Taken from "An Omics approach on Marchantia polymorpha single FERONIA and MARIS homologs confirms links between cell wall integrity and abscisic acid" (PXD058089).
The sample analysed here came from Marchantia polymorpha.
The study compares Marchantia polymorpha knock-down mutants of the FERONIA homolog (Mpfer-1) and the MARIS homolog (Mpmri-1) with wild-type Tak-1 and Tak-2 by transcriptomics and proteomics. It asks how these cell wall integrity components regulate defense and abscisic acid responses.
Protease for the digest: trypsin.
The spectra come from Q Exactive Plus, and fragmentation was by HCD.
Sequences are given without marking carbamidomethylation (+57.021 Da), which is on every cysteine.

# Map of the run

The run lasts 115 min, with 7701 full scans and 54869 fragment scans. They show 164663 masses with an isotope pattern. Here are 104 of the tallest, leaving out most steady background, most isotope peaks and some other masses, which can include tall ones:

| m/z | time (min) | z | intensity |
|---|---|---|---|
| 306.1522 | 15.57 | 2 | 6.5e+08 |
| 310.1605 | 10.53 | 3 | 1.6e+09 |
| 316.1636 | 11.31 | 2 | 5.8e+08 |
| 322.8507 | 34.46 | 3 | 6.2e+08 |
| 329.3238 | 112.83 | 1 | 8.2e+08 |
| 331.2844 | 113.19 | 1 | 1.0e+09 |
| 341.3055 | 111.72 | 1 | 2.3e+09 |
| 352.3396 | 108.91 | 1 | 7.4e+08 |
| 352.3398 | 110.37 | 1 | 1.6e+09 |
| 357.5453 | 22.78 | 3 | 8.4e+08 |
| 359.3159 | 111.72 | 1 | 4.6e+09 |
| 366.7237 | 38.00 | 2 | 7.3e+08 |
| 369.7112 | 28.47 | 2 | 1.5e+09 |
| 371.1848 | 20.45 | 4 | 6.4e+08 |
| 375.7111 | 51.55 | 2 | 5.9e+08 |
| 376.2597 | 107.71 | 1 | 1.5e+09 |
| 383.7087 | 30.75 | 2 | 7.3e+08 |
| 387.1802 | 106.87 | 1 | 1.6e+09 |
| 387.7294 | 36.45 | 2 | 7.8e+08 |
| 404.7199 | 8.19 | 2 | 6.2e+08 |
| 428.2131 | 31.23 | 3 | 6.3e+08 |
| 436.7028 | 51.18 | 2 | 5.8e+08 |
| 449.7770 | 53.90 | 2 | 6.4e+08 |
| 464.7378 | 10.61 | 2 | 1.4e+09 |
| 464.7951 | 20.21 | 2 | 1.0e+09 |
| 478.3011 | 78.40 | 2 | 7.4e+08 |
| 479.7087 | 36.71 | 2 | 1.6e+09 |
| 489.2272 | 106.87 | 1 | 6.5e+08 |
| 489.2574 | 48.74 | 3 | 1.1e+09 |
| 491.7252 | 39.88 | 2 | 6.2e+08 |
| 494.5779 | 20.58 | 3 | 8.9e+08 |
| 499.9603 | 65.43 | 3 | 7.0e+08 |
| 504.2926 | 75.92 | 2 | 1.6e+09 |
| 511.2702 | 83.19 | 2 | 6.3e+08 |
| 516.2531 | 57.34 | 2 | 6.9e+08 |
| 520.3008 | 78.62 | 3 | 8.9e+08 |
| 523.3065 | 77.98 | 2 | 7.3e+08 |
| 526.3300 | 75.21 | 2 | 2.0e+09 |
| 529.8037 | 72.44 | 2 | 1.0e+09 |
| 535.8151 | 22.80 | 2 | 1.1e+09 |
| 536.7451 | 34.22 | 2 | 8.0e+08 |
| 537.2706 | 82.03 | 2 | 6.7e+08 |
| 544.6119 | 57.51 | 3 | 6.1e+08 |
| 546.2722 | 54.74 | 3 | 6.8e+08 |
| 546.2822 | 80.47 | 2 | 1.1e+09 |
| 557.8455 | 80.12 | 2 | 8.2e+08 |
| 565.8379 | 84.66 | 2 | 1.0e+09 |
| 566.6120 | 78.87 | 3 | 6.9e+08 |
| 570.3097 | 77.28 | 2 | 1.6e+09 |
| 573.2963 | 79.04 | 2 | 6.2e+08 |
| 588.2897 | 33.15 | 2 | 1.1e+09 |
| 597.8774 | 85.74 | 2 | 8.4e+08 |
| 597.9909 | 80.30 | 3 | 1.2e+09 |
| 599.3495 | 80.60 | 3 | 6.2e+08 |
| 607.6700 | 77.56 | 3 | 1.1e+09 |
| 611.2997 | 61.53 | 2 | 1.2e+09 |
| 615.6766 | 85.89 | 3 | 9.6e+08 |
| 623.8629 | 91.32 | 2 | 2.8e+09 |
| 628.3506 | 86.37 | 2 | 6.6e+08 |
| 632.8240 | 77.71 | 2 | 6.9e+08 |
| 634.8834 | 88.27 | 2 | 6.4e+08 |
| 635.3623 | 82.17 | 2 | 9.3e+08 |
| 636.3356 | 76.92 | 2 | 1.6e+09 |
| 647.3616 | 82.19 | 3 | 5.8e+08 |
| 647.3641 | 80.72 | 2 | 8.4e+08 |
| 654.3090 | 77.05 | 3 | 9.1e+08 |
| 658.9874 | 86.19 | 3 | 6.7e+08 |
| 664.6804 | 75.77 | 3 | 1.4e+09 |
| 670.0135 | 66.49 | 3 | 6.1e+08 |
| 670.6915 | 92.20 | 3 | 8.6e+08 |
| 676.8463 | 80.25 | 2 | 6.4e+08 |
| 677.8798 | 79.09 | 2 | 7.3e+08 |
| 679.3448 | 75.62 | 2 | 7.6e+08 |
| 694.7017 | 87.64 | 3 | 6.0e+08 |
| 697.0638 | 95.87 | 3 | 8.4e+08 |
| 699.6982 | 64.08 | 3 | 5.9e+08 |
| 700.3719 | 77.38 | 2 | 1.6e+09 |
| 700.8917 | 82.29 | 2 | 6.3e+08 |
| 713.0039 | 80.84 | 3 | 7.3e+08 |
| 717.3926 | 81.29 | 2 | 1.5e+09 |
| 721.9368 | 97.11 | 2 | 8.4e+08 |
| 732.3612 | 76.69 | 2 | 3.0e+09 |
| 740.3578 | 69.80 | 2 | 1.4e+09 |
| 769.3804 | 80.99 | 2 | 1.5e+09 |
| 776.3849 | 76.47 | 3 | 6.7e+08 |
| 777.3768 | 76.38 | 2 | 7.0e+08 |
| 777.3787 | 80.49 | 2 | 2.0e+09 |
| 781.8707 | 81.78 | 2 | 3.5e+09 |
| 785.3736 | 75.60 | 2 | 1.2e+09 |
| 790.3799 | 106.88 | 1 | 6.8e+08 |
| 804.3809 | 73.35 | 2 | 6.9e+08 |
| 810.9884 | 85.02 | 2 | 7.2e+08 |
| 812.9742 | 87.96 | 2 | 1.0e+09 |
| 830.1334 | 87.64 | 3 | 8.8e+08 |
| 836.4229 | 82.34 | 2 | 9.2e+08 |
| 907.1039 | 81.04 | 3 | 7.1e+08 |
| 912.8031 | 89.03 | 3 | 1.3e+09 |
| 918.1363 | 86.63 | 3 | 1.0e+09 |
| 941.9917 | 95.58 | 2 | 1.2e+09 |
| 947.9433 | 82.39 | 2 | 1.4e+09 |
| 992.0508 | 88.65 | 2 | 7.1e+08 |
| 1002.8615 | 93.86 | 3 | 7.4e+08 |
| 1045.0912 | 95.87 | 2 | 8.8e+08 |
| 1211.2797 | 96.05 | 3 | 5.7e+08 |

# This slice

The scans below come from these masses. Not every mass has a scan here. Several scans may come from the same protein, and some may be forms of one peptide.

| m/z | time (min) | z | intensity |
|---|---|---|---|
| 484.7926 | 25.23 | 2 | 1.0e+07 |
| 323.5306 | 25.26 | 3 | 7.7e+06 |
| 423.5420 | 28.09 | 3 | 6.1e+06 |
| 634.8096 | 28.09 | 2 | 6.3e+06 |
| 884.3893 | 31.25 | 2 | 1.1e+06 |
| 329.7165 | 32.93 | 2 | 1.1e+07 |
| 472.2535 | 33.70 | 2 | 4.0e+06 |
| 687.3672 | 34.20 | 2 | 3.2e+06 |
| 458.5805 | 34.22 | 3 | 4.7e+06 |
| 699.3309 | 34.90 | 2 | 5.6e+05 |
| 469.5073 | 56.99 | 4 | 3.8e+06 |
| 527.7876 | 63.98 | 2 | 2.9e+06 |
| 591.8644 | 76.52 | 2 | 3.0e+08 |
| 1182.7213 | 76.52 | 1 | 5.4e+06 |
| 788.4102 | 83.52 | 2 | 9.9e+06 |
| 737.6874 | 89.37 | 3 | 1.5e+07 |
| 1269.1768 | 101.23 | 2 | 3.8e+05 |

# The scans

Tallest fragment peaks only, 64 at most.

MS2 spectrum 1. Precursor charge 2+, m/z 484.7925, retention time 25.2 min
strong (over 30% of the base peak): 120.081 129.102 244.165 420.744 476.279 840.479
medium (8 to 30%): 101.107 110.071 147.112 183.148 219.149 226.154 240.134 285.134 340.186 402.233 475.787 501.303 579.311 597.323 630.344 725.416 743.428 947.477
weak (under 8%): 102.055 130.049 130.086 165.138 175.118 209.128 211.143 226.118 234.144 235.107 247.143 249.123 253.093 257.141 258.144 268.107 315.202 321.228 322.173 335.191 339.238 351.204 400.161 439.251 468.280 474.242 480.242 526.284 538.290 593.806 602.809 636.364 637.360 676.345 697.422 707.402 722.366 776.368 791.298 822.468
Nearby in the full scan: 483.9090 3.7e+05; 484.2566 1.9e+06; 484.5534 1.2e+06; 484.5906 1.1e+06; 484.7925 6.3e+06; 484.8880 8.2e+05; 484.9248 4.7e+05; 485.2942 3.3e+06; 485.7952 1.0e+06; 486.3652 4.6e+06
Shortlist:
1. KPLEVSAPK - near certain, 99%
From: MOB kinase activator-like 1A (AXG93_3751s1010, A0A176VZN3)
Fragment matches:
| m/z | ion |
|---|---|
| 147.112 | y1 |
| 244.165 | y2 |
| 315.202 | y3 |
| 402.233 | y4 |
| 501.303 | y5 |
| 630.344 | y6 |
| 743.428 | y7 |
| 840.479 | y8 |
| 420.744 | y8++ |
| 226.154 | b2 |
| 339.238 | b3 |
| 468.280 | b4 |
| 725.416 | b7 |
| 822.468 | b8 |
| 129.102 | y1-H2O |
| 130.086 | y1-NH3 |
| 209.128 | b2-NH3 |
| 321.228 | b3-H2O |
| 636.364 | b6-H2O |
| 637.360 | b6-NH3 |
| 707.402 | b7-H2O |
| 101.107 | a1 |
| 697.422 | a7 |
| 475.787 | prec-H2O++ |
| 476.279 | prec-NH3++ |
| 183.148 | internal-PL-CO |
| 211.143 | internal-PL |
| 240.134 | internal-VSA-H2O |
| 258.144 | internal-VSA |
| 322.173 | internal-PLE-H2O |
| 340.186 | internal-PLE |
| 439.251 | internal-PLEV |
| 526.284 | internal-PLEVS |
| 597.323 | internal-PLEVSA |
| 102.055 | imm. E |

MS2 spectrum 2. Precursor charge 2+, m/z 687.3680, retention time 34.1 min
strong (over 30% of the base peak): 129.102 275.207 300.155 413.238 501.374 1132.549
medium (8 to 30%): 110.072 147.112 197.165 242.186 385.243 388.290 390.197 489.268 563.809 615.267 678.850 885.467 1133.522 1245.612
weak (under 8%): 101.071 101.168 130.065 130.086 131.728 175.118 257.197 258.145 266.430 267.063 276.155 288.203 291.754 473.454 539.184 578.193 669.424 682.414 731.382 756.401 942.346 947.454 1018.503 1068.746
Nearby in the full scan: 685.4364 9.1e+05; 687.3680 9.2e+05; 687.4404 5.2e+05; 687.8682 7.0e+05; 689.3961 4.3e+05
Shortlist:
1. KIGGASEIEVNEK - near certain, 99%
From: Uncharacterized protein (AXG93_2619s1100, A0A176VMT4)
Fragment matches:
| m/z | ion |
|---|---|
| 147.112 | y1 |
| 276.155 | y2 |
| 390.197 | y3 |
| 489.268 | y4 |
| 731.382 | y6 |
| 947.454 | y8 |
| 1018.503 | y9 |
| 1132.549 | y11 |
| 1245.612 | y12 |
| 242.186 | b2 |
| 885.467 | b9 |
| 129.102 | y1-H2O |
| 130.086 | y1-NH3 |
| 258.145 | y2-H2O |
| 678.850 | prec-NH3++ |

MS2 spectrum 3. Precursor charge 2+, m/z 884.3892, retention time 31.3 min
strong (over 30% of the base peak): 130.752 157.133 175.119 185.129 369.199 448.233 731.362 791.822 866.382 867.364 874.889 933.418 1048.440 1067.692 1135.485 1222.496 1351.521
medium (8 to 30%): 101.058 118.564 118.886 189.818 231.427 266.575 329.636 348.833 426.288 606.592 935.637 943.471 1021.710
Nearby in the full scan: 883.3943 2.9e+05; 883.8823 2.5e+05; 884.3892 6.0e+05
Shortlist: no peptide assigned

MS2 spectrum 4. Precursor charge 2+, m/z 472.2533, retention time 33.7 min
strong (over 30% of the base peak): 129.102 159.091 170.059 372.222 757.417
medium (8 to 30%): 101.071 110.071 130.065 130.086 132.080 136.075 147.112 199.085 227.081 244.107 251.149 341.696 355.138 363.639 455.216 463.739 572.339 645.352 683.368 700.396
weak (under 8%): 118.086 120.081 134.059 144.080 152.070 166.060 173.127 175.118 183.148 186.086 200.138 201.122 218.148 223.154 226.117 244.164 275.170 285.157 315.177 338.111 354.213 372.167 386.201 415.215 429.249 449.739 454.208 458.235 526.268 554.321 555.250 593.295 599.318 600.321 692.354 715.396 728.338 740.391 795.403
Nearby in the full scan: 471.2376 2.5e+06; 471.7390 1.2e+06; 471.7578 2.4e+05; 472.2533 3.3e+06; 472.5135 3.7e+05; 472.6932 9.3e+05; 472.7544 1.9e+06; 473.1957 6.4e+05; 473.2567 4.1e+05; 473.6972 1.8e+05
Shortlist:
1. WGQVTPGAK - near certain, 99%
From: Leucine-rich repeat-containing N-terminal plant-type domain-containing protein (AXG93_3271s1120, A0A176VMK8)
Fragment matches:
| m/z | ion |
|---|---|
| 147.112 | y1 |
| 218.148 | y2 |
| 275.170 | y3 |
| 372.222 | y4 |
| 572.339 | y6 |
| 700.396 | y7 |
| 757.417 | y8 |
| 244.107 | b2 |
| 372.167 | b3 |
| 129.102 | y1-H2O |
| 130.086 | y1-NH3 |
| 200.138 | y2-H2O |
| 201.122 | y2-NH3 |
| 354.213 | y4-H2O |
| 683.368 | y7-NH3 |
| 341.696 | y7-H2O++ |
| 740.391 | y8-NH3 |
| 355.138 | b3-NH3 |
| 454.208 | b4-NH3 |
| 555.250 | b5-NH3 |
| 463.739 | prec-NH3++ |
| 186.086 | internal-GQ |
| 226.117 | internal-PGA |
| 285.157 | internal-GQV |
| 386.201 | internal-GQVT |
| 101.071 | imm. Q |
| 159.091 | imm. W |

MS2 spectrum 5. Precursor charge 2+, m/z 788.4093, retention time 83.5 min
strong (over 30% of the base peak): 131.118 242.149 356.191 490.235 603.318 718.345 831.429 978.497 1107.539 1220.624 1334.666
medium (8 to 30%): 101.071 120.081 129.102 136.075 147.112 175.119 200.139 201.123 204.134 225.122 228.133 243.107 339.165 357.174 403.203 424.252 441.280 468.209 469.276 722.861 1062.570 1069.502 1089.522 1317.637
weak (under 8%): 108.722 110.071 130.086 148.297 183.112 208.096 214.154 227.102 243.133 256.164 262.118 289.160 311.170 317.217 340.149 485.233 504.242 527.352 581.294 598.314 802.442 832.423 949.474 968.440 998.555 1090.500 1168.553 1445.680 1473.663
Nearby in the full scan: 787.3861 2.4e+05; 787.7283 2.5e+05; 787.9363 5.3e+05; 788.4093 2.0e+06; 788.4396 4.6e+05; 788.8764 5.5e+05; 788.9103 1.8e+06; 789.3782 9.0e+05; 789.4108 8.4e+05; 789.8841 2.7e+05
Shortlist:
1. LQNLEFLDLSNNR - near certain, 99%
From: Leucine-rich repeat-containing N-terminal plant-type domain-containing protein (AXG93_3271s1120, A0A176VMK8)
Fragment matches:
| m/z | ion |
|---|---|
| 175.119 | y1 |
| 289.160 | y2 |
| 403.203 | y3 |
| 490.235 | y4 |
| 603.318 | y5 |
| 718.345 | y6 |
| 831.429 | y7 |
| 978.497 | y8 |
| 1107.539 | y9 |
| 1220.624 | y10 |
| 1334.666 | y11 |
| 242.149 | b2 |
| 356.191 | b3 |
| 469.276 | b4 |
| 598.314 | b5 |
| 1089.522 | y9-H2O |
| 1317.637 | y11-NH3 |
| 722.861 | y12-H2O++ |
| 225.122 | b2-NH3 |
| 339.165 | b3-NH3 |
| 581.294 | b5-NH3 |
| 214.154 | a2 |
| 441.280 | a4 |
| 183.112 | internal-LS-H2O |
| 200.139 | internal-NL-CO |
| 201.123 | internal-LS |
| 228.133 | internal-NL |
| 243.107 | internal-QN |
| 243.133 | internal-LE |
| 357.174 | internal-NLE |
| 485.233 | internal-QNLE |
| 504.242 | internal-NLEF |
| 101.071 | imm. Q |
| 120.081 | imm. F |

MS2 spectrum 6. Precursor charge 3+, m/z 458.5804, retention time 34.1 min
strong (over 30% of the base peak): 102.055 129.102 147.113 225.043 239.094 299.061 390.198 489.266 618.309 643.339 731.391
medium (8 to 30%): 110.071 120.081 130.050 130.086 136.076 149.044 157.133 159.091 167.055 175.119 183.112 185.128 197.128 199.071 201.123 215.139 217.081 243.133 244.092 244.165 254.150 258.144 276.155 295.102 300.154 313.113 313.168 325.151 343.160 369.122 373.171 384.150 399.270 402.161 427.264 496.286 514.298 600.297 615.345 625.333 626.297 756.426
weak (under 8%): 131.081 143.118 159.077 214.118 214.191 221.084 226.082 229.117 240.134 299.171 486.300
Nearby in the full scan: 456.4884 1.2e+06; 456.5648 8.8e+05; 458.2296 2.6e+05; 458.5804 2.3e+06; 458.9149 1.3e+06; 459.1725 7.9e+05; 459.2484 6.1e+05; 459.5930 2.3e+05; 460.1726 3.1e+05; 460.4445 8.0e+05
The same neutral mass as scan 2, at another charge and at about the same time. The peaks in common include scan 2's y1, y2, y3, y4 and y6.
Shortlist:
1. KIGGASEIEVNEK - near certain, 99%
From: Uncharacterized protein (AXG93_2619s1100, A0A176VMT4)
Fragment matches:
| m/z | ion |
|---|---|
| 147.113 | y1 |
| 276.155 | y2 |
| 390.198 | y3 |
| 489.266 | y4 |
| 618.309 | y5 |
| 731.391 | y6 |
| 427.264 | b5 |
| 514.298 | b6 |
| 643.339 | b7 |
| 756.426 | b8 |
| 129.102 | y1-H2O |
| 130.086 | y1-NH3 |
| 258.144 | y2-H2O |
| 373.171 | y3-NH3 |
| 600.297 | y5-H2O |
| 496.286 | b6-H2O |
| 625.333 | b7-H2O |
| 313.168 | b7-H2O++ |
| 214.191 | a2 |
| 399.270 | a5 |
| 486.300 | a6 |
| 615.345 | a7 |
| 131.081 | internal-AS-CO |
| 159.077 | internal-AS |
| 199.071 | internal-SE-H2O |
| 201.123 | internal-EV-CO |
| 214.118 | internal-VN |
| 215.139 | internal-EI-CO |
| 217.081 | internal-SE |
| 226.082 | internal-NE-H2O |
| 229.117 | internal-EV |
| 243.133 | internal-EI |
| 244.092 | internal-NE |
| 299.171 | internal-IGGA |
| 325.151 | internal-EVN-H2O |
| 343.160 | internal-EVN |
| 102.055 | imm. E |

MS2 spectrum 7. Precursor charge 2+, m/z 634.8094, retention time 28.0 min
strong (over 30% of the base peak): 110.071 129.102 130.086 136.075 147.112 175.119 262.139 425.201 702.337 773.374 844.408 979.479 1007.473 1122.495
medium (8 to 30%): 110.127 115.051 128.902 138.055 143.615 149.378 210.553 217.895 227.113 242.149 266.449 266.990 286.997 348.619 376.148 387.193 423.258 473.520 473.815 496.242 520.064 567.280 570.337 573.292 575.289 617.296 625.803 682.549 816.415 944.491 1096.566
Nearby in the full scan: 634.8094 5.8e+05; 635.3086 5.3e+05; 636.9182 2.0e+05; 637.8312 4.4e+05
Shortlist:
1. SRESIEAAYDK - near certain, 99%
From: Uncharacterized protein (AXG93_3415s1150, A0A176WGX9)
Fragment matches:
| m/z | ion |
|---|---|
| 147.112 | y1 |
| 262.139 | y2 |
| 425.201 | y3 |
| 496.242 | y4 |
| 567.280 | y5 |
| 573.292 | b5 |
| 702.337 | b6 |
| 773.374 | b7 |
| 387.193 | b7++ |
| 844.408 | b8 |
| 1007.473 | b9 |
| 1122.495 | b10 |
| 129.102 | y1-H2O |
| 130.086 | y1-NH3 |
| 227.113 | b2-NH3 |
| 816.415 | a8 |
| 979.479 | a9 |
| 625.803 | prec-H2O++ |
| 136.075 | imm. Y |

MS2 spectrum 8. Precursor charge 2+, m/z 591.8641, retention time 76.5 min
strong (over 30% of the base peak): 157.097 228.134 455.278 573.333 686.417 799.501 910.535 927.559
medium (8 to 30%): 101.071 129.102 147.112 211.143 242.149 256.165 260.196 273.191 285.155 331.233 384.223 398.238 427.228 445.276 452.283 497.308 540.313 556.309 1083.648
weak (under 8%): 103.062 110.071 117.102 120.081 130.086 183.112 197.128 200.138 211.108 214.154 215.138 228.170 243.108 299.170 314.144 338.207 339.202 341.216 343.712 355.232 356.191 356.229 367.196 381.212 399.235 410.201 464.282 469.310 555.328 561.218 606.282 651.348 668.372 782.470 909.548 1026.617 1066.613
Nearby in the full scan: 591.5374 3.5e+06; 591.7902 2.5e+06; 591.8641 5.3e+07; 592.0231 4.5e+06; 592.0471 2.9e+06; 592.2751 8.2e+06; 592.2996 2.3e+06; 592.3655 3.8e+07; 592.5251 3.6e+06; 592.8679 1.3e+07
Shortlist:
1. VGVQIIQNALK - near certain, 99%
From: Uncharacterized protein (AXG93_2619s1100, A0A176VMT4)
Fragment matches:
| m/z | ion |
|---|---|
| 147.112 | y1 |
| 260.196 | y2 |
| 331.233 | y3 |
| 445.276 | y4 |
| 573.333 | y5 |
| 686.417 | y6 |
| 343.712 | y6++ |
| 799.501 | y7 |
| 927.559 | y8 |
| 464.282 | y8++ |
| 1083.648 | y10 |
| 157.097 | b2 |
| 256.165 | b3 |
| 384.223 | b4 |
| 497.308 | b5 |
| 130.086 | y1-NH3 |
| 556.309 | y5-NH3 |
| 782.470 | y7-NH3 |
| 910.535 | y8-NH3 |
| 1066.613 | y10-NH3 |
| 367.196 | b4-NH3 |
| 129.102 | a2 |
| 228.170 | a3 |
| 356.229 | a4 |
| 469.310 | a5 |
| 200.138 | internal-VQ-CO |
| 214.154 | internal-QI-CO |
| 228.134 | internal-VQ |
| 242.149 | internal-QI |
| 243.108 | internal-QN |
| 285.155 | internal-GVQ |
| 299.170 | internal-NAL |
| 314.144 | internal-QNA |
| 341.216 | internal-VQI |
| 355.232 | internal-QII |
| 356.191 | internal-IQN |
| 398.238 | internal-GVQI |
| 427.228 | internal-IQNA |
| 101.071 | imm. Q |

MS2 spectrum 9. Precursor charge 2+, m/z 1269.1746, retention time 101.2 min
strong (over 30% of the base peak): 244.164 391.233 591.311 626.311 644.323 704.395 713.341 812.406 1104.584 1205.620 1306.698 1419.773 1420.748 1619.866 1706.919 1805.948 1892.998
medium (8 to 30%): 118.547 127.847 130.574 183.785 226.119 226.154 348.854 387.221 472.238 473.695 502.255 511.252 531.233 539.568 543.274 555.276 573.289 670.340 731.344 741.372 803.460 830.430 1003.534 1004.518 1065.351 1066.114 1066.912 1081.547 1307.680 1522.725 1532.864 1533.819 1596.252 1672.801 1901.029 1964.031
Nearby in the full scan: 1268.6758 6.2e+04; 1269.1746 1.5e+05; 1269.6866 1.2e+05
Shortlist:
1. TALTDAASVSSLLTTTEAVIAEFPK as its M+1 isotope - near certain, 99%
From: Uncharacterized protein (AXG93_2619s1100, A0A176VMT4)
Fragment matches:
| m/z | ion |
|---|---|
| 244.164 | y2 |
| 391.233 | y3 |
| 591.311 | y5 |
| 704.395 | y6 |
| 803.460 | y7 |
| 1003.534 | y9 |
| 1104.584 | y10 |
| 1205.620 | y11 |
| 1306.698 | y12 |
| 1419.773 | y13 |
| 1532.864 | y14 |
| 1619.866 | y15 |
| 1706.919 | y16 |
| 1892.998 | y18 |
| 1964.031 | y19 |
| 387.221 | b4 |
| 502.255 | b5 |
| 573.289 | b6 |
| 644.323 | b7 |
| 731.344 | b8 |
| 830.430 | b9 |
| 1533.819 | b16 |
| 226.154 | y2-H2O |
| 555.276 | b6-H2O |
| 626.311 | b7-H2O |
| 713.341 | b8-H2O |
| 812.406 | b9-H2O |

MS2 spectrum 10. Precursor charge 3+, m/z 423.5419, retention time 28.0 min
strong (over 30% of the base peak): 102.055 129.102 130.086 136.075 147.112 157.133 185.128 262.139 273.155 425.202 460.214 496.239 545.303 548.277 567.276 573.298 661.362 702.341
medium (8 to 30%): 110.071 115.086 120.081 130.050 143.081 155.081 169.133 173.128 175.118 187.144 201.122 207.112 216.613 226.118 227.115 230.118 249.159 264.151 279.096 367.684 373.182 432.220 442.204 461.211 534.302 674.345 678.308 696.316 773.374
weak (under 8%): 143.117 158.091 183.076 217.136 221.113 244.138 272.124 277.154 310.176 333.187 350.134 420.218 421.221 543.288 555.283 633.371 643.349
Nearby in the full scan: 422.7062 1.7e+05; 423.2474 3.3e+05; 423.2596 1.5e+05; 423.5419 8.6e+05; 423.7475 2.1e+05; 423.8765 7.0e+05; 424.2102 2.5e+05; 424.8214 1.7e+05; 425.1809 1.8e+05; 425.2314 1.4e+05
Same neutral mass as scan 7, at another charge and at about the same time. Recurring here: scan 7's b5, b6, b7, y1, y2, y3, y4 and y5.
Shortlist:
1. SRESIEAAYDK - near certain, 99%
From: Uncharacterized protein (AXG93_3415s1150, A0A176WGX9)
Fragment matches:
| m/z | ion |
|---|---|
| 147.112 | y1 |
| 262.139 | y2 |
| 425.202 | y3 |
| 496.239 | y4 |
| 567.276 | y5 |
| 696.316 | y6 |
| 244.138 | b2 |
| 373.182 | b3 |
| 460.214 | b4 |
| 573.298 | b5 |
| 702.341 | b6 |
| 773.374 | b7 |
| 129.102 | y1-H2O |
| 130.086 | y1-NH3 |
| 678.308 | y6-H2O |
| 227.115 | b2-NH3 |
| 442.204 | b4-H2O |
| 555.283 | b5-H2O |
| 432.220 | a4 |
| 545.303 | a5 |
| 674.345 | a6 |
| 115.086 | internal-AA-CO |
| 143.081 | internal-AA |
| 173.128 | internal-SI-CO |
| 201.122 | internal-SI |
| 272.124 | internal-EAA |
| 279.096 | internal-YD |
| 350.134 | internal-AYD |
| 102.055 | imm. E |
| 136.075 | imm. Y |

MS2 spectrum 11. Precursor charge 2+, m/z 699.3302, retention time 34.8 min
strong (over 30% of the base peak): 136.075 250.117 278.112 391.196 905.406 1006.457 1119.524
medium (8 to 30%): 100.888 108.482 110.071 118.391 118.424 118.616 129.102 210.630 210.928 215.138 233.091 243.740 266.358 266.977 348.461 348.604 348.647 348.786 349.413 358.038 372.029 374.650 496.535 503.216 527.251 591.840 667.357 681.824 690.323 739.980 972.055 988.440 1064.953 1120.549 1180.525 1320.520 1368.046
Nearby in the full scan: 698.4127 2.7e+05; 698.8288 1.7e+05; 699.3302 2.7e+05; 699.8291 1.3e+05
Shortlist:
1. NYLTSQYGGHEK as its M+1 isotope - very likely, 90%
From: Uncharacterized protein (AXG93_3415s1150, A0A176WGX9)
Fragment matches:
| m/z | ion |
|---|---|
| 527.251 | y5 |
| 690.323 | y6 |
| 905.406 | y8 |
| 1006.457 | y9 |
| 1119.524 | y10 |
| 278.112 | b2 |
| 391.196 | b3 |
| 129.102 | y1-H2O |
| 988.440 | y9-H2O |
| 250.117 | a2 |
| 215.138 | internal-LT |
| 110.071 | imm. H |
| 136.075 | imm. Y |

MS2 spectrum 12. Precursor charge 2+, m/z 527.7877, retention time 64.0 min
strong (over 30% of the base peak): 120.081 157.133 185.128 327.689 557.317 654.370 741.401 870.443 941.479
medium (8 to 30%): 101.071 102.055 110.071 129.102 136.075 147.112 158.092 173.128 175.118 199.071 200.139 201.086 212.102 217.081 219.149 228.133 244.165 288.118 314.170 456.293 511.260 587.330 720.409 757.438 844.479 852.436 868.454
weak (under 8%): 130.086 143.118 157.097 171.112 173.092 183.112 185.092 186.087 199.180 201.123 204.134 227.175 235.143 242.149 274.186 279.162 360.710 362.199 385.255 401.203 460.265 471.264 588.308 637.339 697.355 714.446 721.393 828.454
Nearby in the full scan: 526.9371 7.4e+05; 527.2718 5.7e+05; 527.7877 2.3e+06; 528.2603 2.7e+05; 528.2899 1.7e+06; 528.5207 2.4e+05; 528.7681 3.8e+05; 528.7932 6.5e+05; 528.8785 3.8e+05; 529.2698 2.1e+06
Shortlist:
1. LAESPPWVR - near certain, 99%
From: Uncharacterized protein (AXG93_3415s1150, A0A176WGX9)
Fragment matches:
| m/z | ion |
|---|---|
| 175.118 | y1 |
| 274.186 | y2 |
| 460.265 | y3 |
| 557.317 | y4 |
| 279.162 | y4++ |
| 654.370 | y5 |
| 327.689 | y5++ |
| 741.401 | y6 |
| 870.443 | y7 |
| 941.479 | y8 |
| 185.128 | b2 |
| 314.170 | b3 |
| 401.203 | b4 |
| 158.092 | y1-NH3 |
| 637.339 | y5-NH3 |
| 362.199 | y6-H2O++ |
| 852.436 | y7-H2O |
| 157.133 | a2 |
| 157.097 | internal-SP-CO |
| 173.092 | internal-AE-CO |
| 185.092 | internal-SP |
| 199.071 | internal-ES-H2O |
| 201.086 | internal-AE |
| 217.081 | internal-ES |
| 288.118 | internal-AES |
| 102.055 | imm. E |

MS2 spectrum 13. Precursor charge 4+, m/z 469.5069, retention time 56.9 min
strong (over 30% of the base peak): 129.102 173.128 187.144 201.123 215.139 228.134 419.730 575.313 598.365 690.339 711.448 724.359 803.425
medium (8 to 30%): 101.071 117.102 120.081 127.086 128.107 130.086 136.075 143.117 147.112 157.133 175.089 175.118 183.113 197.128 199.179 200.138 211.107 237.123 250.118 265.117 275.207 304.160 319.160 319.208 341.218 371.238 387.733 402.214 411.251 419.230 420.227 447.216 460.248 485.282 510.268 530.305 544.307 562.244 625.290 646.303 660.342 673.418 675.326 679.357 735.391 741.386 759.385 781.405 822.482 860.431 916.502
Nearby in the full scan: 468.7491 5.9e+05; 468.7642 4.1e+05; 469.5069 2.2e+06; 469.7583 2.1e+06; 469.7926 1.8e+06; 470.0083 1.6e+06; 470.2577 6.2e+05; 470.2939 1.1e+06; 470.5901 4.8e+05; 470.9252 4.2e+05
Shortlist:
1. VTISKDDSIILDGAGDKK - near certain, 99%
From: Uncharacterized protein (AXG93_2619s1100, A0A176VMT4)
Fragment matches:
| m/z | ion |
|---|---|
| 147.112 | y1 |
| 275.207 | y2 |
| 575.313 | y6 |
| 690.339 | y7 |
| 803.425 | y8 |
| 402.214 | y8++ |
| 916.502 | y9 |
| 781.405 | y15++ |
| 201.123 | b2 |
| 759.385 | b7 |
| 679.357 | b13++ |
| 129.102 | y1-H2O |
| 130.086 | y1-NH3 |
| 183.113 | b2-H2O |
| 173.128 | a2 |
Further peaks fit a co-eluting peptide: VQLLNPVR (2+), giving y1 175.118, b2 228.134, b3 341.218, y3 371.238, y4 485.282, y5 598.365, y6 711.448

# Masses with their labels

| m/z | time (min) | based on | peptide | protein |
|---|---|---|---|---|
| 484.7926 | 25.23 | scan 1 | KPLEVSAPK | MOB kinase activator-like 1A (A0A176VZN3) |
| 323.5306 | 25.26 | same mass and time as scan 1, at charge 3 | KPLEVSAPK | MOB kinase activator-like 1A (A0A176VZN3) |
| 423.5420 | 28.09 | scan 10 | SRESIEAAYDK | Uncharacterized protein (A0A176WGX9) |
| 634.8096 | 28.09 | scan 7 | SRESIEAAYDK | Uncharacterized protein (A0A176WGX9) |
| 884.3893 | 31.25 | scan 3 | unlabelled | - |
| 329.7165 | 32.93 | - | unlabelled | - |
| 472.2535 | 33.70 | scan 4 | WGQVTPGAK | Leucine-rich repeat-containing N-terminal plant-type domain-containing protein (A0A176VMK8) |
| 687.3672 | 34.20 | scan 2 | KIGGASEIEVNEK | Uncharacterized protein (A0A176VMT4) |
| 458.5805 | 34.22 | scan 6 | KIGGASEIEVNEK | Uncharacterized protein (A0A176VMT4) |
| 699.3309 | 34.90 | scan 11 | NYLTSQYGGHEK as its M+1 isotope | Uncharacterized protein (A0A176WGX9) |
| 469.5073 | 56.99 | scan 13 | VTISKDDSIILDGAGDKK | Uncharacterized protein (A0A176VMT4) |
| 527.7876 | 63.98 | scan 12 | LAESPPWVR | Uncharacterized protein (A0A176WGX9) |
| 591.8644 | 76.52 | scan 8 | VGVQIIQNALK | Uncharacterized protein (A0A176VMT4) |
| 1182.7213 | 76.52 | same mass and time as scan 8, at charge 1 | VGVQIIQNALK | Uncharacterized protein (A0A176VMT4) |
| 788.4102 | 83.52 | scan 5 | LQNLEFLDLSNNR | Leucine-rich repeat-containing N-terminal plant-type domain-containing protein (A0A176VMK8) |
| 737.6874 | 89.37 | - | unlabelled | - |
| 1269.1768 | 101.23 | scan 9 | TALTDAASVSSLLTTTEAVIAEFPK as its M+1 isotope | Uncharacterized protein (A0A176VMT4) |

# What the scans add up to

- Scans 2, 6, 8, 9 and 13: 4 peptides of Uncharacterized protein (AXG93_2619s1100, A0A176VMT4). These scans cover residues 356-373, 413-425, 473-483 and 538-562 of its 600 residues.
- Scans 4 and 5: 2 peptides of Leucine-rich repeat-containing N-terminal plant-type domain-containing protein (AXG93_3271s1120, A0A176VMK8). These scans cover residues 227-235 and 671-683 of its 712 residues.
- Scans 7, 10, 11 and 12: 3 peptides of Uncharacterized protein (AXG93_3415s1150, A0A176WGX9). These scans cover residues 128-150 and 174-182 of its 297 residues.